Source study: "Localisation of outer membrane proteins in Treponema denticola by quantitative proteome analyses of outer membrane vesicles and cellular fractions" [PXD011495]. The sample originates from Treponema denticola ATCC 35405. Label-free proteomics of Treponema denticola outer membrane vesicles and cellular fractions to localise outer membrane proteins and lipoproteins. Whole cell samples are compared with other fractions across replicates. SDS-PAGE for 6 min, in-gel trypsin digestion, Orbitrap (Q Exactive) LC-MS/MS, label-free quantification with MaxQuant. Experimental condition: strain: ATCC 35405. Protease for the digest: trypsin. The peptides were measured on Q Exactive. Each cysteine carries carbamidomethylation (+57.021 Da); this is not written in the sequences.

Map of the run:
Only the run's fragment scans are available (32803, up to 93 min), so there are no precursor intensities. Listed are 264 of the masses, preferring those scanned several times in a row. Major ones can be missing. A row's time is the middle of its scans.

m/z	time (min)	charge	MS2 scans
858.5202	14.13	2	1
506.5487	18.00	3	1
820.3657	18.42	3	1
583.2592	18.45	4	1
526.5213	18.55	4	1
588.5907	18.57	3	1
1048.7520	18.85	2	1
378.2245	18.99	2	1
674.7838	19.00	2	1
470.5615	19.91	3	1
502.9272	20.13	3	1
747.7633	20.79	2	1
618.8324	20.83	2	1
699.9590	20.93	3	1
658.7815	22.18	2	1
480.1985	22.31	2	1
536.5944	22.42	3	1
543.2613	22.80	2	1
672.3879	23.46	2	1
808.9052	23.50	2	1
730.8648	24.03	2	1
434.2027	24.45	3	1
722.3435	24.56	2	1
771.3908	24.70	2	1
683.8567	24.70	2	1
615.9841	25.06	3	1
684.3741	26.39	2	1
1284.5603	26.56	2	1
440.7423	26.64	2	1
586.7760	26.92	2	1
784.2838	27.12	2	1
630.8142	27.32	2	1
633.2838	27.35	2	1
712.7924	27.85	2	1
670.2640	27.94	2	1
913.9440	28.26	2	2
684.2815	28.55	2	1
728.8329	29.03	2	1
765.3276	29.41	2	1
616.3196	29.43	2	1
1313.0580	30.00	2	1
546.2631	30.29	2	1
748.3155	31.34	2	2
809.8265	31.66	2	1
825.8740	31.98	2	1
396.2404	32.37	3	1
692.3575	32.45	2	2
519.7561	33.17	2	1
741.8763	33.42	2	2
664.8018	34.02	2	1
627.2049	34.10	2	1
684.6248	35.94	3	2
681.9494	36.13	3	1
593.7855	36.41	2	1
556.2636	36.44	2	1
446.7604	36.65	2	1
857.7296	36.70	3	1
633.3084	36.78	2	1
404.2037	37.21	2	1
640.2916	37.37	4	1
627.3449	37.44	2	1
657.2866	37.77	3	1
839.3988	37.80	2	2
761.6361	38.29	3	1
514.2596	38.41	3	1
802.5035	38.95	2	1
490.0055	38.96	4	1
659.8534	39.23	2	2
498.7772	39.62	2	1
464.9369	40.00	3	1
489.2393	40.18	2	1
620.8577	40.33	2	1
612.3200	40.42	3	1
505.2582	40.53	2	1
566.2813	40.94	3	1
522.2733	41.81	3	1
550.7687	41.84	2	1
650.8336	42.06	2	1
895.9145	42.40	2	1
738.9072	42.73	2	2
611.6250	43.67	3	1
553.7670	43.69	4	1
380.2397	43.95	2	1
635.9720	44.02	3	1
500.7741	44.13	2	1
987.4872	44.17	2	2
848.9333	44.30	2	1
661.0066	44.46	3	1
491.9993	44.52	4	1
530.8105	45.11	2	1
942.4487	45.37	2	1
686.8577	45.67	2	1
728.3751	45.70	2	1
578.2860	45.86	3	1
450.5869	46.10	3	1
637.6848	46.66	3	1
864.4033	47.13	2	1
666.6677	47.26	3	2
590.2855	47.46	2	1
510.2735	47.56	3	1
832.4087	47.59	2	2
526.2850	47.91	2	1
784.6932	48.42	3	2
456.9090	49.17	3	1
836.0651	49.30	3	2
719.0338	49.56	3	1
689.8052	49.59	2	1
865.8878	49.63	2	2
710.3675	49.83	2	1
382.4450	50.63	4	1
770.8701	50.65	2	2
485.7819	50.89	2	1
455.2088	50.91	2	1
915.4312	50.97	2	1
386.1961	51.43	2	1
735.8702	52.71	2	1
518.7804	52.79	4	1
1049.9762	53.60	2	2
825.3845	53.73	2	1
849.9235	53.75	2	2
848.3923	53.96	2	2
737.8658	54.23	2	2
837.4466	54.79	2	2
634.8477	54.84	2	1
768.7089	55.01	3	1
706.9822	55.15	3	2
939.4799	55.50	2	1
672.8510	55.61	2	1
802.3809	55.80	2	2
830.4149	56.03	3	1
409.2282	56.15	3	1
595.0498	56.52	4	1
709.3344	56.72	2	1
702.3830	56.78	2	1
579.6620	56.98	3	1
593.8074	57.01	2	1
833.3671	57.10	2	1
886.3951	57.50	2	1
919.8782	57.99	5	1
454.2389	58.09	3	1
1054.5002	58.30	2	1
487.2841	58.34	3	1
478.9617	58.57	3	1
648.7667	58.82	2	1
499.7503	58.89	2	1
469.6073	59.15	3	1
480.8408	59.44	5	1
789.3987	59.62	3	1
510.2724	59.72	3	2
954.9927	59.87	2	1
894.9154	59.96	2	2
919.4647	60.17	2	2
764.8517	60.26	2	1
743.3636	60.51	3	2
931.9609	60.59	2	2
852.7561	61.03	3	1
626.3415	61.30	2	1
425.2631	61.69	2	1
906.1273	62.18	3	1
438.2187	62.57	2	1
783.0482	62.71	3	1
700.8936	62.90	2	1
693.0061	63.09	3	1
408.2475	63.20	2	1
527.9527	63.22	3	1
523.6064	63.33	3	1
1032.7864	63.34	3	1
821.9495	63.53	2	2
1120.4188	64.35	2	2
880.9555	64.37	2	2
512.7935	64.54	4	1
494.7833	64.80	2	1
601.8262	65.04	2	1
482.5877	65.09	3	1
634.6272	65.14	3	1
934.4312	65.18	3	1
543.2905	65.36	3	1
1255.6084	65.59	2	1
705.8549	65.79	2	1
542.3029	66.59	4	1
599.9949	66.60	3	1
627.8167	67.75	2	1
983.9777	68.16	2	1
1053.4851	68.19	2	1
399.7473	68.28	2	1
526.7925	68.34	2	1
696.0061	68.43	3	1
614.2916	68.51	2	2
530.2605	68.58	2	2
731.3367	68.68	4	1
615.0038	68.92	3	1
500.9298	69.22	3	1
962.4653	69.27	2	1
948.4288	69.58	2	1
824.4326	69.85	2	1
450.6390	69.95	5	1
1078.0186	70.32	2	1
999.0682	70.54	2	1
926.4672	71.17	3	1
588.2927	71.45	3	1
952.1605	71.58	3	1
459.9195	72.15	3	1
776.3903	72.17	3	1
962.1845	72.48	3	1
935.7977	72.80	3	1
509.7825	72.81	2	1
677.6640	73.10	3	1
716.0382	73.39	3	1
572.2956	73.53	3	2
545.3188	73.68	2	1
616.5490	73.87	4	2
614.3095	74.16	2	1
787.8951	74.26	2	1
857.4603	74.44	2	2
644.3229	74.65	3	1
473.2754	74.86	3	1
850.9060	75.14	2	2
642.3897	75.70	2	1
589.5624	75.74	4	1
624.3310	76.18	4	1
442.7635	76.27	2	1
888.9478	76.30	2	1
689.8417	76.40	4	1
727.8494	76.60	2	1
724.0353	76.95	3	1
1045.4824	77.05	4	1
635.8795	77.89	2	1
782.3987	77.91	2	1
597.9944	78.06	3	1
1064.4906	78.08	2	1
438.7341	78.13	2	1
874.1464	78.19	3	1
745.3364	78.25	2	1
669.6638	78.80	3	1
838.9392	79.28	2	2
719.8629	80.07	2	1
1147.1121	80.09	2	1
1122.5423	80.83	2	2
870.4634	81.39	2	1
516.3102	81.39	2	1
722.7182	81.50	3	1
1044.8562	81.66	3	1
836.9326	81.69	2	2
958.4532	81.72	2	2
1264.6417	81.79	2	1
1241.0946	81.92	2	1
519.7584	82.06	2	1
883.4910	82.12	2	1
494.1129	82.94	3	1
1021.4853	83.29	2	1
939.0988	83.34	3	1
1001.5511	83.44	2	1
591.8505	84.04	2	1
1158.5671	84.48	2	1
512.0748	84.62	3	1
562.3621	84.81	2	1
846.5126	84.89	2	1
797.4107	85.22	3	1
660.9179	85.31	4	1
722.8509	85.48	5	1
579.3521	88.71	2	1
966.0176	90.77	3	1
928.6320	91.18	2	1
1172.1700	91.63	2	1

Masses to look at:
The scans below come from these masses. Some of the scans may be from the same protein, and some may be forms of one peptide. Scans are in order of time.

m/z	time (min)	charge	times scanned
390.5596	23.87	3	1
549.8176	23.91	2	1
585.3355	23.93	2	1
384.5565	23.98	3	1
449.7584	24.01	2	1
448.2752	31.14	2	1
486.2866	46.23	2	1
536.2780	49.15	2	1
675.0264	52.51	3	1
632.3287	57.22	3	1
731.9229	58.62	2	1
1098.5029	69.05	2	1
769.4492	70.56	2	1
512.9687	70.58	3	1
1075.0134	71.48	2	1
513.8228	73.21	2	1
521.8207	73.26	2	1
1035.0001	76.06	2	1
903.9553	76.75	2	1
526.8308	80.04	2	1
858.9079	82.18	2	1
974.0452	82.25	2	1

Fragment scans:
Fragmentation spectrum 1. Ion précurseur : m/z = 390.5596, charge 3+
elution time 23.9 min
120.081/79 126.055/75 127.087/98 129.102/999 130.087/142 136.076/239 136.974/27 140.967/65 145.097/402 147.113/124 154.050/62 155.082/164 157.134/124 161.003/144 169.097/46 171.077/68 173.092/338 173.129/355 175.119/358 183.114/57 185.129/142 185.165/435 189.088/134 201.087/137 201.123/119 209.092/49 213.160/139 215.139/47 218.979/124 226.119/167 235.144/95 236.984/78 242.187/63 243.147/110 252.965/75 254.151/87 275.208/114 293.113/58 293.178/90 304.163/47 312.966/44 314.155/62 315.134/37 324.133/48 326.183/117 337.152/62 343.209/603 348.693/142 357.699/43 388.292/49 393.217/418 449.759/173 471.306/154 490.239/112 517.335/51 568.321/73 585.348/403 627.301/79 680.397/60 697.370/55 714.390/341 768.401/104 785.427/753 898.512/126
Suggested sequence: ATVIAENKPAR
Match probability: 99%
Protein: Uncharacterized protein (TDE_2734, Q73J42)
Assignments:
m/z 145.097: a(2)+
m/z 155.082: b(2)-H2O+
m/z 157.134: IA-CO internal
m/z 169.097: PA internal
m/z 173.092: b(2)+
m/z 173.129: TV-CO internal
m/z 175.119: y(1)+
m/z 183.114: TV-H2O internal
m/z 185.129: IA internal
m/z 185.165: VI-CO internal
m/z 201.087: AE internal
m/z 201.123: TV internal
m/z 213.160: VI internal
m/z 243.147: NK internal
m/z 254.151: b(3)-H2O+
m/z 293.178: y(5)++
m/z 326.183: y(3)-NH3+
m/z 343.209: y(3)+
m/z 348.693: y(6)-H2O++
m/z 357.699: y(6)++
m/z 393.217: y(7)++
m/z 449.759: y(8)++
m/z 471.306: y(4)+
m/z 568.321: y(5)-NH3+
m/z 585.348: y(5)+
m/z 697.370: y(6)-NH3+
m/z 714.390: y(6)+
m/z 768.401: y(7)-NH3+
m/z 785.427: y(7)+
m/z 898.512: y(8)+

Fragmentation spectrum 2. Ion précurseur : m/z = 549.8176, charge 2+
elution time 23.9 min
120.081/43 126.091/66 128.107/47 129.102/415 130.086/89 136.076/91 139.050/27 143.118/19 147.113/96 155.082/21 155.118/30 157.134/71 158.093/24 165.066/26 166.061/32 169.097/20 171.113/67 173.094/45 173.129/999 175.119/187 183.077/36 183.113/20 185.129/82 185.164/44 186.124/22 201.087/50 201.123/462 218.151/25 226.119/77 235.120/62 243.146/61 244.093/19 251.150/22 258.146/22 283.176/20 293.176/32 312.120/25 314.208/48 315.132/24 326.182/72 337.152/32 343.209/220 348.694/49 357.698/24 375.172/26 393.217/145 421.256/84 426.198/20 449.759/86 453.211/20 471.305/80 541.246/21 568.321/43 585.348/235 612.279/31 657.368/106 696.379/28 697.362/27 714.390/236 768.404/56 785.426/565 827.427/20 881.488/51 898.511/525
Relative to scan 1, this peptide measures about 71.04 Da lighter. Recurring here: scan 1's y(5)+, y(5)++, y(6)+, y(6)++, y(7)+, y(7)++, y(8)+ and y(8)++.
Suggested sequence: TVIAENKPAR
Match probability: 99%
Protein: Uncharacterized protein (TDE_2734, Q73J42)
Assignments:
m/z 157.134: IA-CO internal
m/z 158.093: y(1)-NH3+
m/z 169.097: PA internal
m/z 173.094: AE-CO internal
m/z 173.129: a(2)+
m/z 175.119: y(1)+
m/z 183.077: AE-H2O internal
m/z 183.113: b(2)-H2O+
m/z 185.129: IA internal
m/z 201.087: AE internal
m/z 201.123: b(2)+
m/z 243.146: NK internal
m/z 244.093: EN internal
m/z 293.176: y(5)++
m/z 314.208: b(3)+
m/z 315.132: AEN internal
m/z 326.182: y(3)-NH3+
m/z 343.209: y(3)+
m/z 348.694: y(6)-H2O++
m/z 357.698: y(6)++
m/z 393.217: y(7)++
m/z 449.759: y(8)++
m/z 471.305: y(4)+
m/z 568.321: y(5)-NH3+
m/z 585.348: y(5)+
m/z 696.379: y(6)-H2O+
m/z 697.362: y(6)-NH3+
m/z 714.390: y(6)+
m/z 768.404: y(7)-NH3+
m/z 785.426: y(7)+
m/z 881.488: y(8)-NH3+
m/z 898.511: y(8)+

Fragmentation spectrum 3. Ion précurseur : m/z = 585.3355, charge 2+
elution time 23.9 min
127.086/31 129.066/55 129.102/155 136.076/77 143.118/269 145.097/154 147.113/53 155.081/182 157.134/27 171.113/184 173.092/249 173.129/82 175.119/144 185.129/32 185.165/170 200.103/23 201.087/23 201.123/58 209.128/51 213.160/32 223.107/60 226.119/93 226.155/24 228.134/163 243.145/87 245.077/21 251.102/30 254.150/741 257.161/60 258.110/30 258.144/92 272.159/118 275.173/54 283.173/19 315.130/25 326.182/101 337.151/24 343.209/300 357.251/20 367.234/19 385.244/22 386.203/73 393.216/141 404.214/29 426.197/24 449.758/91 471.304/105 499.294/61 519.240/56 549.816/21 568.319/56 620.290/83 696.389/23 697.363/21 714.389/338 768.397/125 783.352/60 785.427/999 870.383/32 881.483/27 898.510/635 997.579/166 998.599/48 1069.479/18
Same neutral mass as scan 1, in a different charge state and at about the same time. Shared peaks include scan 1's y(1)+, y(3)+, y(4)+, y(6)+, y(7)+, y(7)++, y(8)+ and y(8)++.
Suggested sequence: ATVIAENKPAR
Match probability: 99%
Protein: Uncharacterized protein (TDE_2734, Q73J42)
Assignments:
m/z 145.097: a(2)+
m/z 155.081: b(2)-H2O+
m/z 157.134: IA-CO internal
m/z 173.092: b(2)+
m/z 173.129: TV-CO internal
m/z 175.119: y(1)+
m/z 185.129: IA internal
m/z 185.165: VI-CO internal
m/z 201.087: AE internal
m/z 201.123: TV internal
m/z 213.160: VI internal
m/z 226.155: KP internal
m/z 243.145: NK internal
m/z 254.150: b(3)-H2O+
m/z 272.159: b(3)+
m/z 315.130: AEN internal
m/z 326.182: y(3)-NH3+
m/z 343.209: y(3)+
m/z 357.251: a(4)+
m/z 367.234: b(4)-H2O+
m/z 385.244: b(4)+
m/z 393.216: y(7)++
m/z 449.758: y(8)++
m/z 471.304: y(4)+
m/z 499.294: y(9)++
m/z 549.816: y(10)++
m/z 568.319: y(5)-NH3+
m/z 697.363: y(6)-NH3+
m/z 714.389: y(6)+
m/z 768.397: y(7)-NH3+
m/z 785.427: y(7)+
m/z 881.483: y(8)-NH3+
m/z 898.510: y(8)+
m/z 997.579: y(9)+
Likely also present: VAGASYTDEQK, 2+, precursor 584.78. Ions: y(1)+ 147.113, b(2)+ 171.113, b(3)+ 228.134, y(2)+ 275.173, b(5)+ 386.203, y(3)+ 404.214, y(4)+ 519.240, y(5)+ 620.290, y(6)+ 783.352, y(7)+ 870.383, y(10)+ 1069.479

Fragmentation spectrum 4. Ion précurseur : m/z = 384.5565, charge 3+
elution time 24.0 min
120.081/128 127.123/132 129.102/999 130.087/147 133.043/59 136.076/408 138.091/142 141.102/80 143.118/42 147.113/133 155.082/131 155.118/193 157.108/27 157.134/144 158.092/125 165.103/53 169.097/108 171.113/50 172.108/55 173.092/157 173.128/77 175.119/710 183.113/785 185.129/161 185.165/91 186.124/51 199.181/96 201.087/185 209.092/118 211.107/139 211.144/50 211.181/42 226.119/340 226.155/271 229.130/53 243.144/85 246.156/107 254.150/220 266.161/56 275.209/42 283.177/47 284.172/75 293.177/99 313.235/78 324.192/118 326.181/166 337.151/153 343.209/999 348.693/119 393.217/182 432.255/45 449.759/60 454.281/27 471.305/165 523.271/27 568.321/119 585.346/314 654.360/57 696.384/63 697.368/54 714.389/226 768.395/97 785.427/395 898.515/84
Relative to scan 3, the neutral mass is about 18.01 Da lighter. The peaks in common include scan 3's y(1)+, y(3)+, y(4)+, y(6)+, y(7)+, y(7)++, y(8)+ and y(8)++. Shifted by that mass: that scan's b(2)+ to 155.082, b(3)+ to 254.150.
Suggested sequence: AT[Dehydrated]VIAENKPAR
Match probability: 70%
Protein: Uncharacterized protein (TDE_2734, Q73J42), if the peptide is right
Assignments:
m/z 141.102: PA-CO internal
m/z 155.082: b(2)+
m/z 155.118: T[Dehydrated]V-CO internal
m/z 157.108: y(1)-H2O+
m/z 157.134: IA-CO internal
m/z 158.092: y(1)-NH3+
m/z 165.103: T[Dehydrated]V-H2O internal
m/z 169.097: PA internal
m/z 172.108: y(3)++
m/z 173.092: AE-CO internal
m/z 175.119: y(1)+
m/z 183.113: T[Dehydrated]V internal
m/z 185.129: IA internal
m/z 201.087: AE internal
m/z 226.155: a(3)+
m/z 229.130: y(2)-NH3+
m/z 243.144: NK internal
m/z 246.156: y(2)+
m/z 254.150: b(3)+
m/z 293.177: y(5)++
m/z 326.181: y(3)-NH3+
m/z 343.209: y(3)+
m/z 348.693: y(6)-H2O++
m/z 393.217: y(7)++
m/z 449.759: y(8)++
m/z 454.281: y(4)-NH3+
m/z 471.305: y(4)+
m/z 568.321: y(5)-NH3+
m/z 585.346: y(5)+
m/z 696.384: y(6)-H2O+
m/z 697.368: y(6)-NH3+
m/z 714.389: y(6)+
m/z 768.395: y(7)-NH3+
m/z 785.427: y(7)+
m/z 898.515: y(8)+

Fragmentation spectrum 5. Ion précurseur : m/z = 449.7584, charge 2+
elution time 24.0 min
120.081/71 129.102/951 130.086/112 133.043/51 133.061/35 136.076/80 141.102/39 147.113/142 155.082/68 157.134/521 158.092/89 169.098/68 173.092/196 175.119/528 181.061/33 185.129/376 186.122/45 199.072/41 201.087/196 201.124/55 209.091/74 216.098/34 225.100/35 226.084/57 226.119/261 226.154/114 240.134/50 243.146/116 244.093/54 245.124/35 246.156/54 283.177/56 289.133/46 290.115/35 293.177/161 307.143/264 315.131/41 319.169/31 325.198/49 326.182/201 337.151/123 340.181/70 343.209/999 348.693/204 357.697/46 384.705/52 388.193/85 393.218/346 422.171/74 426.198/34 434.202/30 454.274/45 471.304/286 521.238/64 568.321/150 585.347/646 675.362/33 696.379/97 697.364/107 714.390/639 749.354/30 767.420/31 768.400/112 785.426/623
Against scan 2, the neutral mass is about 200.12 Da lighter. Recurring here: scan 2's y(3)+, y(4)+, y(5)+, y(5)++, y(6)+, y(6)++, y(7)+ and y(7)++.
Suggested sequence: IAENKPAR
Match probability: 99%
Protein: Uncharacterized protein (TDE_2734, Q73J42)
Assignments:
m/z 141.102: PA-CO internal
m/z 157.134: a(2)+
m/z 158.092: y(1)-NH3+
m/z 169.098: PA internal
m/z 173.092: AE-CO internal
m/z 175.119: y(1)+
m/z 185.129: b(2)+
m/z 201.087: AE internal
m/z 216.098: EN-CO internal
m/z 226.084: EN-H2O internal
m/z 226.154: KP internal
m/z 243.146: NK internal
m/z 244.093: EN internal
m/z 246.156: y(2)+
m/z 293.177: y(5)++
m/z 315.131: AEN internal
m/z 325.198: y(3)-H2O+
m/z 326.182: y(3)-NH3+
m/z 343.209: y(3)+
m/z 348.693: y(6)-H2O++
m/z 357.697: y(6)++
m/z 384.705: y(7)-NH3++
m/z 393.218: y(7)++
m/z 454.274: y(4)-NH3+
m/z 471.304: y(4)+
m/z 568.321: y(5)-NH3+
m/z 585.347: y(5)+
m/z 696.379: y(6)-H2O+
m/z 697.364: y(6)-NH3+
m/z 714.390: y(6)+
m/z 767.420: y(7)-H2O+
m/z 768.400: y(7)-NH3+
m/z 785.426: y(7)+

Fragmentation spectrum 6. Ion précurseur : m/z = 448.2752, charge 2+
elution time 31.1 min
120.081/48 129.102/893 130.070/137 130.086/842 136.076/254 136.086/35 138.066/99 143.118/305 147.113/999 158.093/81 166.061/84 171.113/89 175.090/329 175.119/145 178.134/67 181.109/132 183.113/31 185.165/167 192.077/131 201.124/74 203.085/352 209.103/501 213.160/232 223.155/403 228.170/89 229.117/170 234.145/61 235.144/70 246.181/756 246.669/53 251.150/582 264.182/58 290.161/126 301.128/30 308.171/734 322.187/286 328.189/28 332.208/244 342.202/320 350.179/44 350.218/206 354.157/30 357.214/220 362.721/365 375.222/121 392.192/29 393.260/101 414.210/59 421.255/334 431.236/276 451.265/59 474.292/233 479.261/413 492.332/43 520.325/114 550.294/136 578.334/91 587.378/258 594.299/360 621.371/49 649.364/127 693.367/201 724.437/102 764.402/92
Suggested sequence: VAHLVEVK at M+1
Match probability: 99%
Protein: Large ribosomal subunit protein uL30 (rpmD, Q73PL4)
Assignments:
m/z 129.102: y(1)-H2O+
m/z 130.086: y(1)-NH3+
m/z 143.118: a(2)+
m/z 147.113: y(1)+
m/z 171.113: b(2)+
m/z 181.109: AH-CO internal
m/z 185.165: LV-CO internal
m/z 201.124: VE-CO internal
m/z 209.103: AH internal
m/z 213.160: LV internal
m/z 223.155: HL-CO internal
m/z 228.170: y(2)-H2O+
m/z 229.117: VE internal
m/z 246.181: y(2)+
m/z 251.150: HL internal
m/z 290.161: b(3)-H2O+
m/z 308.171: b(3)+
m/z 322.187: AHL internal
m/z 328.189: VEV internal
m/z 342.202: LVE internal
m/z 350.218: HLV internal
m/z 357.214: y(3)-H2O+
m/z 362.721: y(6)++
m/z 375.222: y(3)+
m/z 393.260: a(4)+
m/z 421.255: b(4)+
m/z 474.292: y(4)+
m/z 479.261: HLVE internal
m/z 492.332: a(5)+
m/z 520.325: b(5)+
m/z 587.378: y(5)+
m/z 621.371: a(6)+
m/z 649.364: b(6)+
m/z 724.437: y(6)+

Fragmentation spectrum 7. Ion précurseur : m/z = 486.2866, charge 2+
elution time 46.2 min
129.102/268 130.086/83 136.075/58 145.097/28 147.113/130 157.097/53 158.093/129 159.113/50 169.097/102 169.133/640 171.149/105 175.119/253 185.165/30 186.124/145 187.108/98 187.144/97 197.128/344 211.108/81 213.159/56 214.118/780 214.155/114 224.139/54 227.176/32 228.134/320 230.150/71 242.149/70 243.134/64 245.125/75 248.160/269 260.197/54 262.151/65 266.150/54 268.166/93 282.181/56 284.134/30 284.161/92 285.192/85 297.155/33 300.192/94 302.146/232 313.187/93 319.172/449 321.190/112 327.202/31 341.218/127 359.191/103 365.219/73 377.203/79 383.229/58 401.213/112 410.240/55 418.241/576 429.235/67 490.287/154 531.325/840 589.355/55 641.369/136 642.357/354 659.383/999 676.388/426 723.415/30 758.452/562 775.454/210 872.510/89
Suggested sequence: GGVVQLVGSR
Match probability: 99%
Protein: Uncharacterized protein (TDE_2734, Q73J42)
Assignments:
m/z 129.102: GV-CO internal
m/z 157.097: GV internal
m/z 158.093: y(1)-NH3+
m/z 175.119: y(1)+
m/z 185.165: LV-CO internal
m/z 186.124: a(3)+
m/z 213.159: LV internal
m/z 214.118: b(3)+
m/z 214.155: QL-CO internal
m/z 228.134: VQ internal
m/z 242.149: QL internal
m/z 245.125: y(2)-NH3+
m/z 262.151: y(2)+
m/z 285.192: a(4)+
m/z 302.146: y(3)-NH3+
m/z 313.187: b(4)+
m/z 319.172: y(3)+
m/z 321.190: y(6)-H2O++
m/z 327.202: VVQ internal
m/z 341.218: VQL internal
m/z 401.213: y(4)-NH3+
m/z 418.241: y(4)+
m/z 531.325: y(5)+
m/z 641.369: y(6)-H2O+
m/z 642.357: y(6)-NH3+
m/z 659.383: y(6)+
m/z 758.452: y(7)+

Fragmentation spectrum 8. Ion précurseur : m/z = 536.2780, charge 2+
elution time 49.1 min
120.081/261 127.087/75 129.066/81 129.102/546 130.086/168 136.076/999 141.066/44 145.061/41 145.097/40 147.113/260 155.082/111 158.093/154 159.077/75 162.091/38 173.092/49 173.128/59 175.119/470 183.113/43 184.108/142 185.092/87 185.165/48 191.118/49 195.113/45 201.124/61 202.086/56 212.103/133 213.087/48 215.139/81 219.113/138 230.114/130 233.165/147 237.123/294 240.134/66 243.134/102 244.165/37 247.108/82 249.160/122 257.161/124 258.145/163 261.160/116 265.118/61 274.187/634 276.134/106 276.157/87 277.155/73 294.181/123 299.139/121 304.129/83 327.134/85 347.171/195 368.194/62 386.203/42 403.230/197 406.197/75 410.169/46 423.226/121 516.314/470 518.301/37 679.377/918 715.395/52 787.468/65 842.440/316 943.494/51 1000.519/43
Suggested sequence: AGTYYIEVR
Match probability: 99%
Protein: Uncharacterized protein (TDE_2734, Q73J42)
Assignments:
m/z 129.066: b(2)+
m/z 136.076: immonium Y
m/z 141.066: GT-H2O internal
m/z 158.093: y(1)-NH3+
m/z 159.077: GT internal
m/z 175.119: y(1)+
m/z 212.103: b(3)-H2O+
m/z 215.139: IE-CO internal
m/z 230.114: b(3)+
m/z 237.123: TY-CO internal
m/z 243.134: IE internal
m/z 247.108: TY-H2O internal
m/z 249.160: YI-CO internal
m/z 257.161: y(2)-NH3+
m/z 265.118: TY internal
m/z 274.187: y(2)+
m/z 277.155: YI internal
m/z 299.139: YY-CO internal
m/z 327.134: YY internal
m/z 386.203: y(3)-NH3+
m/z 403.230: y(3)+
m/z 406.197: YIE internal
m/z 516.314: y(4)+
m/z 679.377: y(5)+
m/z 842.440: y(6)+
m/z 943.494: y(7)+
m/z 1000.519: y(8)+

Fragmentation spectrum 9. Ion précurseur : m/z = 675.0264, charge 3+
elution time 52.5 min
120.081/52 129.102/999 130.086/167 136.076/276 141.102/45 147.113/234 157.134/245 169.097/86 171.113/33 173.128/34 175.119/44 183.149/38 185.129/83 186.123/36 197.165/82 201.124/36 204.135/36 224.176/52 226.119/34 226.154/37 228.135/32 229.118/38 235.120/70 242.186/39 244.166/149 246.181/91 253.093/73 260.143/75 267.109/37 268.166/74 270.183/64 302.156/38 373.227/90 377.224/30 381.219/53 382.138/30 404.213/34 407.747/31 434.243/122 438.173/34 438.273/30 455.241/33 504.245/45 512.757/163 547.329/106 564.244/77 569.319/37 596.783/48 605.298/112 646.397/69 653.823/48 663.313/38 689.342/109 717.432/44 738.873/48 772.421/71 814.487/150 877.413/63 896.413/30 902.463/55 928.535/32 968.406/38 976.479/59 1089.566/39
Suggested sequence: KLNSTVEHDANPAVLGMVK
Match probability: 99%
Protein: Large ribosomal subunit protein uL30 (rpmD, Q73PL4)
Assignments:
m/z 129.102: y(1)-H2O+
m/z 130.086: y(1)-NH3+
m/z 147.113: y(1)+
m/z 224.176: b(2)-H2O+
m/z 242.186: b(2)+
m/z 246.181: y(2)+
m/z 268.166: PAV internal
m/z 270.183: VLG internal
m/z 302.156: LGM internal
m/z 377.224: y(3)+
m/z 382.138: EHD internal
m/z 407.747: y(8)++
m/z 434.243: y(4)+
m/z 438.173: HDAN internal
m/z 438.273: PAVLG internal
m/z 455.241: b(8)++
m/z 504.245: b(9)-NH3++
m/z 512.757: b(9)++
m/z 547.329: y(5)+
m/z 596.783: b(11)-NH3++
m/z 605.298: b(11)++
m/z 646.397: y(6)+
m/z 653.823: b(12)++
m/z 689.342: b(13)++
m/z 717.432: y(7)+
m/z 738.873: b(14)++
m/z 772.421: b(7)+
m/z 814.487: y(8)+
m/z 928.535: y(9)+

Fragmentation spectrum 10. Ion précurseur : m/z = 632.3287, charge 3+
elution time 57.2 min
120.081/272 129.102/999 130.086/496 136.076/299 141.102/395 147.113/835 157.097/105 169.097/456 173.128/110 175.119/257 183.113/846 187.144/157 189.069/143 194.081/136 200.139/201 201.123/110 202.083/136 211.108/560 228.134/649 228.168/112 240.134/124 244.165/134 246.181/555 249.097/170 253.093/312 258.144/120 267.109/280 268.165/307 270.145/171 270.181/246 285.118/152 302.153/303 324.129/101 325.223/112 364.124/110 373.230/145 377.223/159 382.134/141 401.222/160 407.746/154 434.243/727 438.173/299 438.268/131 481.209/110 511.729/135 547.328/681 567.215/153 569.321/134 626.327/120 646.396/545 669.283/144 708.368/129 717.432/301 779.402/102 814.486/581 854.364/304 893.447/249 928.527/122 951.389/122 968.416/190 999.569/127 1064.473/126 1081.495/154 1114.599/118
Compared with scan 9, this peptide measures about 128.09 Da lighter. The peaks in common include scan 9's y(3)+, y(4)+, y(5)+, y(6)+, y(7)+, y(8)+, y(8)++ and y(9)+.
Suggested sequence: LNSTVEHDANPAVLGMVK
Match probability: 99%
Protein: Large ribosomal subunit protein uL30 (rpmD, Q73PL4)
Assignments:
m/z 129.102: y(1)-H2O+
m/z 130.086: y(1)-NH3+
m/z 141.102: PA-CO internal
m/z 147.113: y(1)+
m/z 169.097: PA internal
m/z 173.128: TV-CO internal
m/z 183.113: TV-H2O internal
m/z 189.069: GM internal
m/z 200.139: a(2)+
m/z 201.123: TV internal
m/z 202.083: NS internal
m/z 211.108: b(2)-NH3+
m/z 228.134: b(2)+
m/z 246.181: y(2)+
m/z 249.097: EH-H2O internal
m/z 253.093: HD internal
m/z 267.109: EH internal
m/z 268.165: PAV internal
m/z 270.181: VLG internal
m/z 302.153: LGM internal
m/z 324.129: HDA internal
m/z 364.124: EHD-H2O internal
m/z 377.223: y(3)+
m/z 382.134: EHD internal
m/z 401.222: VLGM internal
m/z 407.746: y(8)++
m/z 434.243: y(4)+
m/z 438.173: HDAN internal
m/z 438.268: PAVLG internal
m/z 547.328: y(5)+
m/z 626.327: y(12)++
m/z 646.396: y(6)+
m/z 717.432: y(7)+
m/z 814.486: y(8)+
m/z 928.527: y(9)+
m/z 999.569: y(10)+
m/z 1064.473: b(10)-NH3+
m/z 1081.495: b(10)+
m/z 1114.599: y(11)+

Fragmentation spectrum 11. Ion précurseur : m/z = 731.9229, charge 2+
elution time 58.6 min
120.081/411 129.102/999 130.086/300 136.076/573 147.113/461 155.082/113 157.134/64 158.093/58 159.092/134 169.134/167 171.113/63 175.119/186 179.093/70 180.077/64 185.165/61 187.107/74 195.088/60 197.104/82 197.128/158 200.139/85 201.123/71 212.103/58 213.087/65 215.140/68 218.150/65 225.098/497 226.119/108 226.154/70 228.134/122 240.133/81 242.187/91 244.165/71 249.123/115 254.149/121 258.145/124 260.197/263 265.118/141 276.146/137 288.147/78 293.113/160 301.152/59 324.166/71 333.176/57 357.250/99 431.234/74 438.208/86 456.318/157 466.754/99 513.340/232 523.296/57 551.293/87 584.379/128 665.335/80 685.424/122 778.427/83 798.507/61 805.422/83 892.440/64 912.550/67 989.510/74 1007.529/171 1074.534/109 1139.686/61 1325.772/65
Suggested sequence: HSVNLNLTAGPVLK
Match probability: 99%
Protein: a variant or close relative of Uncharacterized protein (TDE_2734, Q73J42)
Assignments:
m/z 129.102: y(1)-H2O+
m/z 130.086: y(1)-NH3+
m/z 147.113: y(1)+
m/z 197.104: a(2)+
m/z 225.098: b(2)+
m/z 226.119: AGP internal
m/z 242.187: y(2)-H2O+
m/z 254.149: GPV internal
m/z 260.197: y(2)+
m/z 301.152: SVN internal
m/z 324.166: b(3)+
m/z 431.234: b(8)-H2O++
m/z 438.208: b(4)+
m/z 456.318: y(4)+
m/z 466.754: b(9)-H2O++
m/z 513.340: y(5)+
m/z 523.296: a(5)+
m/z 551.293: b(5)+
m/z 584.379: y(6)+
m/z 665.335: b(6)+
m/z 685.424: y(7)+
m/z 778.427: b(7)+
m/z 798.507: y(8)+
m/z 912.550: y(9)+
m/z 989.510: b(10)-H2O+
m/z 1007.529: b(10)+
m/z 1139.686: y(11)+
m/z 1325.772: y(13)+

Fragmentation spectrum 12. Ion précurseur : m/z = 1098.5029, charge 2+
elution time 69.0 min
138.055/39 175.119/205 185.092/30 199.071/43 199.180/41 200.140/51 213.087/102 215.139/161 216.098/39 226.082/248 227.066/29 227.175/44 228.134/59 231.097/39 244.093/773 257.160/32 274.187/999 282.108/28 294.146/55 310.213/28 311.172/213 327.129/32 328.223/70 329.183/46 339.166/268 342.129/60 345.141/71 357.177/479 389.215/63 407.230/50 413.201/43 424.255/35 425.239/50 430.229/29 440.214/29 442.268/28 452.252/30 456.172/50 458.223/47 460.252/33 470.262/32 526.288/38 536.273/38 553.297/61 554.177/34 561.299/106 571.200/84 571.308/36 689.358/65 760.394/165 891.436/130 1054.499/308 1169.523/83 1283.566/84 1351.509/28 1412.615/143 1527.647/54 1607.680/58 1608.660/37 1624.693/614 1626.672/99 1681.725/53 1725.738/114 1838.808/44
Suggested sequence: ENLLTPDENDYMAQTADVR at M+1
Match probability: 99%
Protein: a variant or close relative of Uncharacterized protein (TDE_2734, Q73J42)
Assignments:
m/z 175.119: y(1)+
m/z 185.092: PD-CO internal
m/z 199.180: LL-CO internal
m/z 200.140: NL-CO internal
m/z 213.087: PD internal
m/z 215.139: LT internal
m/z 216.098: a(2)+
m/z 226.082: b(2)-H2O+
m/z 227.066: b(2)-NH3+
m/z 227.175: LL internal
m/z 228.134: NL internal
m/z 244.093: b(2)+
m/z 257.160: y(2)-NH3+
m/z 274.187: y(2)+
m/z 310.213: LLT-H2O internal
m/z 328.223: LLT internal
m/z 329.183: a(3)+
m/z 339.166: b(3)-H2O+
m/z 342.129: PDE internal
m/z 357.177: b(3)+
m/z 389.215: y(3)+
m/z 442.268: a(4)+
m/z 452.252: b(4)-H2O+
m/z 456.172: PDEN internal
m/z 460.252: y(4)+
m/z 470.262: b(4)+
m/z 553.297: b(5)-H2O+
m/z 561.299: y(5)+
m/z 571.200: PDEND internal
m/z 571.308: b(5)+
m/z 689.358: y(6)+
m/z 760.394: y(7)+
m/z 891.436: y(8)+
m/z 1054.499: y(9)+
m/z 1169.523: y(10)+
m/z 1283.566: y(11)+
m/z 1412.615: y(12)+
m/z 1527.647: y(13)+
m/z 1624.693: y(14)+
m/z 1725.738: y(15)+
m/z 1838.808: y(16)+

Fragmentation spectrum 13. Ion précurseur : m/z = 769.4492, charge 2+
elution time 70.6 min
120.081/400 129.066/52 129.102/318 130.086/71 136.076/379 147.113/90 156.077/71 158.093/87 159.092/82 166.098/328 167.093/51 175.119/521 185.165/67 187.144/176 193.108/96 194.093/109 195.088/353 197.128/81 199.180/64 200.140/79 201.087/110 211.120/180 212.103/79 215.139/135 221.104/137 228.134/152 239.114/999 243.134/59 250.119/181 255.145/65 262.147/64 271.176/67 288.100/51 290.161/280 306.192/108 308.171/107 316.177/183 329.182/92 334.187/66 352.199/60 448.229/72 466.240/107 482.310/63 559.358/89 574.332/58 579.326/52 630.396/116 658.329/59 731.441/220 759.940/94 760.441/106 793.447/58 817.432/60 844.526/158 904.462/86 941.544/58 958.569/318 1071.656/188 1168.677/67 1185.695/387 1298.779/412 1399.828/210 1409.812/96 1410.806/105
Suggested sequence: HTINLNLTAGTLLR at M+1
Match probability: 99%
Protein: Uncharacterized protein (TDE_2734, Q73J42)
Assignments:
m/z 129.066: AG internal
m/z 158.093: y(1)-NH3+
m/z 175.119: y(1)+
m/z 187.144: TI-CO internal
m/z 197.128: TI-H2O internal
m/z 200.140: IN-CO internal
m/z 211.120: a(2)+
m/z 215.139: TI internal
m/z 221.104: b(2)-H2O+
m/z 228.134: IN internal
m/z 239.114: b(2)+
m/z 271.176: y(2)-NH3+
m/z 329.182: TIN internal
m/z 334.187: b(3)-H2O+
m/z 352.199: b(3)+
m/z 448.229: b(4)-H2O+
m/z 466.240: b(4)+
m/z 559.358: y(5)+
m/z 579.326: b(5)+
m/z 630.396: y(6)+
m/z 731.441: y(7)+
m/z 759.940: prec-H2O++
m/z 760.441: prec-NH3++
m/z 844.526: y(8)+
m/z 941.544: y(9)-NH3+
m/z 958.569: y(9)+
m/z 1071.656: y(10)+
m/z 1168.677: y(11)-NH3+
m/z 1185.695: y(11)+
m/z 1298.779: y(12)+
m/z 1399.828: y(13)+

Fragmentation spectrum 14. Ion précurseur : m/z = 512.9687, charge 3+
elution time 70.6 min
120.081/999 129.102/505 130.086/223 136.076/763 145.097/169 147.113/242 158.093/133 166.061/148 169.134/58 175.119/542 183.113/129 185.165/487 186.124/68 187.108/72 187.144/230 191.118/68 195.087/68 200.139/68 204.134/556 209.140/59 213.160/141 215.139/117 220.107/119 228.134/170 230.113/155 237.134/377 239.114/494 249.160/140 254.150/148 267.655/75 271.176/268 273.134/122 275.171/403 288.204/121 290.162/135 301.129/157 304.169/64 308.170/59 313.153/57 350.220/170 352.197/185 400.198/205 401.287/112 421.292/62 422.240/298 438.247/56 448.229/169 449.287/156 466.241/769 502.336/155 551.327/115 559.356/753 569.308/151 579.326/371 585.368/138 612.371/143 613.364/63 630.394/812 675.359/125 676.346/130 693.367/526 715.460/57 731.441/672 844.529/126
Suggested sequence: HTINLNLTAGTLLR
Match probability: 99%
Protein: Uncharacterized protein (TDE_2734, Q73J42)
Assignments:
m/z 158.093: y(1)-NH3+
m/z 175.119: y(1)+
m/z 187.144: TI-CO internal
m/z 200.139: IN-CO internal
m/z 215.139: TI internal
m/z 228.134: IN internal
m/z 230.113: TAG internal
m/z 239.114: b(2)+
m/z 271.176: y(2)-NH3+
m/z 288.204: y(2)+
m/z 352.197: b(3)+
m/z 401.287: y(3)+
m/z 438.247: a(4)+
m/z 448.229: b(4)-H2O+
m/z 466.241: b(4)+
m/z 502.336: y(4)+
m/z 551.327: a(5)+
m/z 559.356: y(5)+
m/z 579.326: b(5)+
m/z 613.364: y(6)-NH3+
m/z 630.394: y(6)+
m/z 675.359: b(6)-H2O+
m/z 676.346: b(6)-NH3+
m/z 693.367: b(6)+
m/z 731.441: y(7)+
m/z 844.529: y(8)+
Likely also present: VIVHYINQFFAGK, 3+, precursor 512.62. Ions: y(1)+ 147.113, y(2)+ 204.134, b(2)+ 213.160, y(3)+ 275.171, y(4)+ 422.240, b(4)+ 449.287, y(5)+ 569.308

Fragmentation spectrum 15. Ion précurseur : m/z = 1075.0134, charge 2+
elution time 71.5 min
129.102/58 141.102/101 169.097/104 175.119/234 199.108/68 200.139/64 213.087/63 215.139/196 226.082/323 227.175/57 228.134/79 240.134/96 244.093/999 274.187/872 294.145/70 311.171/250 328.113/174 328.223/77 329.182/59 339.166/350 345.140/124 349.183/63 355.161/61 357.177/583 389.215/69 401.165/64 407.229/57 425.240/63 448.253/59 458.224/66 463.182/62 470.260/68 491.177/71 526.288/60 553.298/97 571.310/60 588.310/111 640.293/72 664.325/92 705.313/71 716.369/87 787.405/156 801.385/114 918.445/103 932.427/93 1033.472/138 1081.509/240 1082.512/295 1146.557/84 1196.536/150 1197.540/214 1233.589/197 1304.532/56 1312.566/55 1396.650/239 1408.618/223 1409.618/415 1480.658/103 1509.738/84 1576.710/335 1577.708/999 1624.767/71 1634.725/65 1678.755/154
Suggested sequence: ENLLTPAPDDYMAQAQDVR at M+2
Match probability: 99%
Protein: Uncharacterized protein (TDE_2734, Q73J42)
Assignments:
m/z 141.102: PA-CO internal
m/z 169.097: PA internal
m/z 175.119: y(1)+
m/z 199.108: TP internal
m/z 200.139: NL-CO internal
m/z 213.087: PD internal
m/z 215.139: LT internal
m/z 226.082: b(2)-H2O+
m/z 227.175: LL internal
m/z 228.134: NL internal
m/z 244.093: b(2)+
m/z 274.187: y(2)+
m/z 328.113: PDD internal
m/z 328.223: LLT internal
m/z 329.182: a(3)+
m/z 339.166: b(3)-H2O+
m/z 357.177: b(3)+
m/z 389.215: y(3)+
m/z 470.260: b(4)+
m/z 491.177: PDDY internal
m/z 553.298: b(5)-H2O+
m/z 571.310: b(5)+
m/z 588.310: y(5)+
m/z 716.369: y(6)+
m/z 787.405: y(7)+
m/z 918.445: y(8)+
m/z 1081.509: y(9)+
m/z 1082.512: y(9)+ isotope
m/z 1196.536: y(10)+
m/z 1197.540: y(10)+ isotope
m/z 1408.618: y(12)+
m/z 1409.618: y(12)+ isotope
m/z 1576.710: y(14)+
m/z 1577.708: y(14)+ isotope

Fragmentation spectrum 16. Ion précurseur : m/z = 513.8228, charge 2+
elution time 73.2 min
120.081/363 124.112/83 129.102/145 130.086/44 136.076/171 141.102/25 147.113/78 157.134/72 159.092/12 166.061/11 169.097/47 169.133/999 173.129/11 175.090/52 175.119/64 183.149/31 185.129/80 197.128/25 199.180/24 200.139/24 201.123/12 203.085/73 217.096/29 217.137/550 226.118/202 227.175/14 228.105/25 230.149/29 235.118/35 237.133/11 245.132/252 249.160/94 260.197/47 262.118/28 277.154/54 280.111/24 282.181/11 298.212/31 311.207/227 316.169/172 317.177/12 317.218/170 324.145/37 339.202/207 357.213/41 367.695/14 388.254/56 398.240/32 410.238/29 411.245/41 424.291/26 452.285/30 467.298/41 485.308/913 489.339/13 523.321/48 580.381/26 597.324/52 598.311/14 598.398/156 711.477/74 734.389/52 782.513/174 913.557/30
Suggested sequence: LMAIIPAGLK
Match probability: 99%
Protein: Uncharacterized protein (TDE_2734, Q73J42)
Assignments:
m/z 129.102: y(1)-H2O+
m/z 130.086: y(1)-NH3+
m/z 141.102: PA-CO internal
m/z 147.113: y(1)+
m/z 157.134: AI-CO internal
m/z 169.097: PA internal
m/z 175.090: MA-CO internal
m/z 185.129: AI internal
m/z 199.180: II-CO internal
m/z 203.085: MA internal
m/z 217.137: a(2)+
m/z 226.118: PAG internal
m/z 227.175: II internal
m/z 245.132: b(2)+
m/z 260.197: y(2)+
m/z 282.181: IPA internal
m/z 298.212: AII internal
m/z 316.169: b(3)+
m/z 317.218: y(3)+
m/z 339.202: IPAG internal
m/z 388.254: y(4)+
m/z 411.245: b(4)-H2O+
m/z 485.308: y(5)+
m/z 598.398: y(6)+
m/z 711.477: y(7)+
m/z 782.513: y(8)+
m/z 913.557: y(9)+

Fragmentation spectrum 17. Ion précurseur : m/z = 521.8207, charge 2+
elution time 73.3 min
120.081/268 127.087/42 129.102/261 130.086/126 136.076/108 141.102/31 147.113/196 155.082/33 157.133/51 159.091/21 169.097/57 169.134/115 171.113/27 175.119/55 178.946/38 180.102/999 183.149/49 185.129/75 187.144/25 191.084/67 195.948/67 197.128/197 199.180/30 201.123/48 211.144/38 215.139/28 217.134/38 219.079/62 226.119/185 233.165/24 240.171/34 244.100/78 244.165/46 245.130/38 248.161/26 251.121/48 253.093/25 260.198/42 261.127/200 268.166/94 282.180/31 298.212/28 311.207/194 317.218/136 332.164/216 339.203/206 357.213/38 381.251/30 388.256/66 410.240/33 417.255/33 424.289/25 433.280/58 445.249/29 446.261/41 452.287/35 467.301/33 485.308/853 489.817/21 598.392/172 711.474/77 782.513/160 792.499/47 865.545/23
Compared with scan 16, the neutral mass is about 16.00 Da heavier. Shared peaks include that scan's y(1)+, y(2)+, y(3)+, y(4)+, y(5)+, y(6)+, y(7)+ and y(8)+. Shifted by that mass: scan 16's b(2)+ to 261.127, b(3)+ to 332.164.
Suggested sequence: LM[Oxidation]AIIPAGLK
Match probability: 99%
Protein: Uncharacterized protein (TDE_2734, Q73J42)
Assignments:
m/z 129.102: y(1)-H2O+
m/z 130.086: y(1)-NH3+
m/z 147.113: y(1)+
m/z 197.128: b(2)-CH4SO+
m/z 226.119: PAG internal
m/z 260.198: y(2)+
m/z 261.127: b(2)+
m/z 268.166: b(3)-CH4SO+
m/z 282.180: IPA internal
m/z 298.212: AII internal
m/z 317.218: y(3)+
m/z 332.164: b(3)+
m/z 339.203: IPAG internal
m/z 381.251: b(4)-CH4SO+
m/z 388.256: y(4)+
m/z 417.255: a(4)+
m/z 445.249: b(4)+
m/z 485.308: y(5)+
m/z 489.817: prec-CH4SO++
m/z 598.392: y(6)+
m/z 711.474: y(7)+
m/z 782.513: y(8)+
m/z 865.545: y(9)-CH4SO+

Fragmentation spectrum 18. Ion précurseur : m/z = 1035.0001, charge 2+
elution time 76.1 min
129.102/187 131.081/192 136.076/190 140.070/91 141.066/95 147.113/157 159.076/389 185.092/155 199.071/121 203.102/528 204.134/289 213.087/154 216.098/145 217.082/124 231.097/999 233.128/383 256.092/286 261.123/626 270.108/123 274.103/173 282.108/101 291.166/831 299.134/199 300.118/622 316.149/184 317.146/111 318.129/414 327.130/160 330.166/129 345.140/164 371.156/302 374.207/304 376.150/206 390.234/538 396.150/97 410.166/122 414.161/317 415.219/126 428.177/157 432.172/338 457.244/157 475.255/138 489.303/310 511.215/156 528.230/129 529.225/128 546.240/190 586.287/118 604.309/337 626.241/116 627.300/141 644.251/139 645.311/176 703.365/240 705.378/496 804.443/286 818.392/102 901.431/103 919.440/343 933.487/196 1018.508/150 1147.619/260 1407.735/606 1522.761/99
Suggested sequence: TESAGTDPYITEVTDVVSGK
Match probability: 99%
Protein: Uncharacterized protein (TDE_2734, Q73J42)
Assignments:
m/z 129.102: y(1)-H2O+
m/z 131.081: SA-CO internal
m/z 136.076: immonium Y
m/z 141.066: SA-H2O internal
m/z 147.113: y(1)+
m/z 159.076: SA internal
m/z 199.071: ES-H2O internal
m/z 203.102: a(2)+
m/z 204.134: y(2)+
m/z 213.087: b(2)-H2O+
m/z 216.098: SAG internal
m/z 217.082: ES internal
m/z 231.097: b(2)+
m/z 233.128: PY-CO internal
m/z 256.092: GTD-H2O internal
m/z 261.123: PY internal
m/z 274.103: GTD internal
m/z 291.166: y(3)+
m/z 300.118: b(3)-H2O+
m/z 316.149: VTD internal
m/z 317.146: SAGT internal
m/z 318.129: b(3)+
m/z 330.166: TEV internal
m/z 345.140: ESAG internal
m/z 371.156: b(4)-H2O+
m/z 374.207: PYI internal
m/z 376.150: DPY internal
m/z 390.234: y(4)+
m/z 415.219: VTDV internal
m/z 428.177: b(5)-H2O+
m/z 475.255: PYIT internal
m/z 489.303: y(5)+
m/z 529.225: b(6)-H2O+
m/z 644.251: b(7)-H2O+
m/z 703.365: PYITEV internal
m/z 705.378: y(7)+
m/z 804.443: y(8)+
m/z 933.487: y(9)+
m/z 1147.619: y(11)+
m/z 1407.735: y(13)+
m/z 1522.761: y(14)+

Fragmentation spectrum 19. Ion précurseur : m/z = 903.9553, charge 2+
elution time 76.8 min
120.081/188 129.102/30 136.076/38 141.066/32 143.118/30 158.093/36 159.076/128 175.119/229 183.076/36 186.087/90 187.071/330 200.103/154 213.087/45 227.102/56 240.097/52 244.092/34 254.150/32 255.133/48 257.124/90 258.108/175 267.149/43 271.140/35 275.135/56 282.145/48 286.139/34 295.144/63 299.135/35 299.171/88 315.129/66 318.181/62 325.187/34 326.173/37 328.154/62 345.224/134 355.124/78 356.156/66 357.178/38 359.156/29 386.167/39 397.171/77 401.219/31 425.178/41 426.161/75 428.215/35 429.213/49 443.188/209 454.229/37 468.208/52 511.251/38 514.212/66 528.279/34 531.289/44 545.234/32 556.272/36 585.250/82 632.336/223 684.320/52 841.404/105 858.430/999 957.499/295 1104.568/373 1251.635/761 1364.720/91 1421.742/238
Suggested sequence: DAAQGIFFVPETGEAVR
Match probability: 99%
Protein: Uncharacterized protein (TDE_2734, Q73J42)
Assignments:
m/z 120.081: immonium F
m/z 158.093: y(1)-NH3+
m/z 159.076: a(2)+
m/z 175.119: y(1)+
m/z 186.087: QG internal
m/z 187.071: b(2)+
m/z 200.103: AQ internal
m/z 227.102: PE internal
m/z 240.097: b(3)-H2O+
m/z 257.124: AQG internal
m/z 258.108: b(3)+
m/z 267.149: FF-CO internal
m/z 271.140: AAQ internal
m/z 295.144: FF internal
m/z 299.171: QGI internal
m/z 318.181: GIF internal
m/z 326.173: VPE internal
m/z 345.224: y(3)+
m/z 357.178: GEAV internal
m/z 359.156: TGEA internal
m/z 386.167: b(4)+
m/z 425.178: b(5)-H2O+
m/z 426.161: b(5)-NH3+
m/z 443.188: b(5)+
m/z 514.212: PETGE internal
m/z 528.279: a(6)+
m/z 531.289: y(5)+
m/z 556.272: b(6)+
m/z 585.250: PETGEA internal
m/z 632.336: y(6)+
m/z 841.404: y(8)-NH3+
m/z 858.430: y(8)+
m/z 957.499: y(9)+
m/z 1104.568: y(10)+
m/z 1251.635: y(11)+
m/z 1364.720: y(12)+
m/z 1421.742: y(13)+

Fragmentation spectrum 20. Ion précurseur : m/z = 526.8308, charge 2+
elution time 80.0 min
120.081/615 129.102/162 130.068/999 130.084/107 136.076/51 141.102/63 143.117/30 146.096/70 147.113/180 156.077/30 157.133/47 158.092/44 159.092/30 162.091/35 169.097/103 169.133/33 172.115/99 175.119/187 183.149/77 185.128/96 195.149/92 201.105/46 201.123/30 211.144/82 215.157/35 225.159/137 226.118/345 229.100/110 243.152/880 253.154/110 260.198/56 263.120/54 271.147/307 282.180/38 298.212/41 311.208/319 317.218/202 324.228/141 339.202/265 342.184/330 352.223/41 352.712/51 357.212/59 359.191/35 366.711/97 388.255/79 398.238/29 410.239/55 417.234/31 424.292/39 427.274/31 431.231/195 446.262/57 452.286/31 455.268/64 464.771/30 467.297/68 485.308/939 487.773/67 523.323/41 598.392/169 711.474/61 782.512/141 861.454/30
Relative to scan 16, the neutral mass is about 26.02 Da heavier. The peaks in common include that scan's y(1)+, y(2)+, y(3)+, y(4)+, y(5)+, y(6)+, y(7)+ and y(8)+. Shifted by that mass: that scan's b(2)+ to 271.147, b(3)+ to 342.184.
Suggested sequence: [Delta:H(2)C(2)]-LMAIIPAGLK
Match probability: 90%
Protein: Uncharacterized protein (TDE_2734, Q73J42)
Assignments:
m/z 129.102: y(1)-H2O+
m/z 130.084: y(1)-NH3+
m/z 147.113: y(1)+
m/z 226.118: PAG internal
m/z 243.152: a(2)+
m/z 260.198: y(2)+
m/z 271.147: b(2)+
m/z 282.180: IPA internal
m/z 298.212: AII internal
m/z 317.218: y(3)+
m/z 324.228: IIP internal
m/z 339.202: IPAG internal
m/z 342.184: b(3)+
m/z 388.255: y(4)+
m/z 427.274: a(4)+
m/z 455.268: b(4)+
m/z 485.308: y(5)+
m/z 598.392: y(6)+
m/z 711.474: y(7)+
m/z 782.512: y(8)+

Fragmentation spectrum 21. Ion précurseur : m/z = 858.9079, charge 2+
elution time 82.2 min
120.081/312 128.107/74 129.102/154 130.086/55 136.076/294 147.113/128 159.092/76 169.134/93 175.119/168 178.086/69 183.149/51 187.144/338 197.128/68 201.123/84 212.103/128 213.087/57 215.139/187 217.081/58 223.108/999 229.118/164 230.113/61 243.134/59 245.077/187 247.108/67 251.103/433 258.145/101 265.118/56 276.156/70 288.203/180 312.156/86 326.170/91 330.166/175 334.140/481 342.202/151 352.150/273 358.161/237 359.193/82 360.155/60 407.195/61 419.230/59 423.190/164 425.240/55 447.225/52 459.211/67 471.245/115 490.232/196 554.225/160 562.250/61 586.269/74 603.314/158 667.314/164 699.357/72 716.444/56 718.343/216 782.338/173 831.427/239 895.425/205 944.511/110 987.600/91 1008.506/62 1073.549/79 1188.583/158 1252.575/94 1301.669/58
Suggested sequence: SYTLDEIIDLMM[Oxidation]EK
Match probability: 55%
Other possibilities: SYTLDEIIDLM[Oxidation]MEK, 45%
Positional isomers that this scan does not fully resolve.
Protein: Uncharacterized protein (TDE_2734, Q73J42)
Assignments, taking the likeliest candidate:
m/z 129.102: y(1)-H2O+
m/z 130.086: y(1)-NH3+
m/z 136.076: immonium Y
m/z 147.113: y(1)+
m/z 187.144: TL-CO internal
m/z 197.128: TL-H2O internal
m/z 201.123: LD-CO internal
m/z 215.139: TL internal
m/z 217.081: DE-CO internal
m/z 223.108: a(2)+
m/z 229.118: LD internal
m/z 243.134: EI internal
m/z 245.077: DE internal
m/z 247.108: YT-H2O internal
m/z 251.103: b(2)+
m/z 258.145: y(2)-H2O+
m/z 265.118: YT internal
m/z 276.156: y(2)+
m/z 312.156: TLD-H2O internal
m/z 330.166: TLD internal
m/z 334.140: b(3)-H2O+
m/z 342.202: IID internal
m/z 352.150: b(3)+
m/z 358.161: LDE internal
m/z 359.193: y(3)-CH4SO+
m/z 360.155: DLM internal
m/z 423.190: y(3)+
m/z 447.225: b(4)-H2O+
m/z 459.211: TLDE internal
m/z 471.245: LDEI internal
m/z 490.232: y(4)-CH4SO+
m/z 554.225: y(4)+
m/z 562.250: b(5)-H2O+
m/z 603.314: y(5)-CH4SO+
m/z 667.314: y(5)+
m/z 718.343: y(6)-CH4SO+
m/z 782.338: y(6)+
m/z 831.427: y(7)-CH4SO+
m/z 895.425: y(7)+
m/z 944.511: y(8)-CH4SO+
m/z 1008.506: y(8)+
m/z 1073.549: y(9)-CH4SO+
m/z 1188.583: y(10)-CH4SO+
m/z 1252.575: y(10)+
m/z 1301.669: y(11)-CH4SO+

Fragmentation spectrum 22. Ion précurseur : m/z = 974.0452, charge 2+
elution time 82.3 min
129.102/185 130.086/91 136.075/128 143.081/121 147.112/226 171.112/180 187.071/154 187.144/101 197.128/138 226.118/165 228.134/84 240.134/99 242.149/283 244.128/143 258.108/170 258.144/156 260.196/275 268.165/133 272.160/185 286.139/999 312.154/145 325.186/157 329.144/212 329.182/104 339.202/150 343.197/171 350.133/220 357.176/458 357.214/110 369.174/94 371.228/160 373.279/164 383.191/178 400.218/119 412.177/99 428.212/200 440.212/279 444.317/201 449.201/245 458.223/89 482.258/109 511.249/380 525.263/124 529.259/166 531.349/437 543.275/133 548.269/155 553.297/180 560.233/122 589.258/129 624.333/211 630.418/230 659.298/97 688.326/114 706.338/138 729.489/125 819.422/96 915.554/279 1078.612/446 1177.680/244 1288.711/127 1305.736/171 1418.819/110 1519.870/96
Suggested sequence: ADVAATLQVYGEVVSAIIK
Match probability: 99%
Protein: Uncharacterized protein (TDE_2734, Q73J42)
Assignments:
m/z 129.102: y(1)-H2O+
m/z 130.086: y(1)-NH3+
m/z 136.075: immonium Y
m/z 143.081: AA internal
m/z 147.112: y(1)+
m/z 171.112: VA internal
m/z 187.071: b(2)+
m/z 226.118: AAT-H2O internal
m/z 228.134: QV internal
m/z 242.149: LQ internal
m/z 244.128: AAT internal
m/z 258.144: a(3)+
m/z 260.196: y(2)+
m/z 272.160: SAI internal
m/z 286.139: b(3)+
m/z 325.186: TLQ-H2O internal
m/z 329.182: a(4)+
m/z 343.197: TLQ internal
m/z 350.133: YGE internal
m/z 357.176: b(4)+
m/z 357.214: AATL internal
m/z 371.228: VSAI internal
m/z 373.279: y(3)+
m/z 400.218: a(5)+
m/z 428.212: b(5)+
m/z 444.317: y(4)+
m/z 449.201: VYGE internal
m/z 511.249: b(6)-H2O+
m/z 529.259: b(6)+
m/z 531.349: y(5)+
m/z 624.333: b(7)-H2O+
m/z 630.418: y(6)+
m/z 729.489: y(7)+
m/z 915.554: y(9)+
m/z 1078.612: y(10)+
m/z 1177.680: y(11)+
m/z 1288.711: y(12)-NH3+
m/z 1305.736: y(12)+
m/z 1418.819: y(13)+
m/z 1519.870: y(14)+

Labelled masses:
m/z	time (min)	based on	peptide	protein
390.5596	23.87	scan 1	ATVIAENKPAR	Uncharacterized protein (Q73J42)
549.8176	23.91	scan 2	TVIAENKPAR	Uncharacterized protein (Q73J42)
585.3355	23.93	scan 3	ATVIAENKPAR	Uncharacterized protein (Q73J42)
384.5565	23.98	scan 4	AT[Dehydrated]VIAENKPAR (uncertain)	Uncharacterized protein (Q73J42), if the peptide is right
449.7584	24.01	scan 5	IAENKPAR	Uncharacterized protein (Q73J42)
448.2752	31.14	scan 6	VAHLVEVK at M+1	rpmD
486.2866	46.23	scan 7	GGVVQLVGSR	Uncharacterized protein (Q73J42)
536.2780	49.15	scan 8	AGTYYIEVR	Uncharacterized protein (Q73J42)
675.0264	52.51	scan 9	KLNSTVEHDANPAVLGMVK	rpmD
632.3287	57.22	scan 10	LNSTVEHDANPAVLGMVK	rpmD
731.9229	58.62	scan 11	HSVNLNLTAGPVLK	a variant or close relative of Uncharacterized protein (Q73J42)
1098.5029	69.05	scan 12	ENLLTPDENDYMAQTADVR at M+1	a variant or close relative of Uncharacterized protein (Q73J42)
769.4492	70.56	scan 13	HTINLNLTAGTLLR at M+1	Uncharacterized protein (Q73J42)
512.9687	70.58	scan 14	HTINLNLTAGTLLR	Uncharacterized protein (Q73J42)
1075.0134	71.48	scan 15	ENLLTPAPDDYMAQAQDVR at M+2	Uncharacterized protein (Q73J42)
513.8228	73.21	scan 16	LMAIIPAGLK	Uncharacterized protein (Q73J42)
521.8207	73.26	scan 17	LM[Oxidation]AIIPAGLK	Uncharacterized protein (Q73J42)
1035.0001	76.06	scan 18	TESAGTDPYITEVTDVVSGK	Uncharacterized protein (Q73J42)
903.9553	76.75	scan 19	DAAQGIFFVPETGEAVR	Uncharacterized protein (Q73J42)
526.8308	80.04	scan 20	[Delta:H(2)C(2)]-LMAIIPAGLK	Uncharacterized protein (Q73J42)
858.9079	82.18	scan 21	SYTLDEIIDLMM[Oxidation]EK (site uncertain)	Uncharacterized protein (Q73J42)
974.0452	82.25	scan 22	ADVAATLQVYGEVVSAIIK	Uncharacterized protein (Q73J42)

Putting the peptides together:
- Scans 1, 2, 3, 5, 7, 8, 11, 12, 13, 14, 15, 16, 17, 18, 19, 20, 21 and 22: 14 peptides of Uncharacterized protein (TDE_2734, Q73J42) or of its close relatives. Scan 4 may belong here too.
- Scans 6, 9 and 10: 3 peptides of Large ribosomal subunit protein uL30 (rpmD, Q73PL4). These scans cover residues 31-49 and 51-58 of its 61 residues.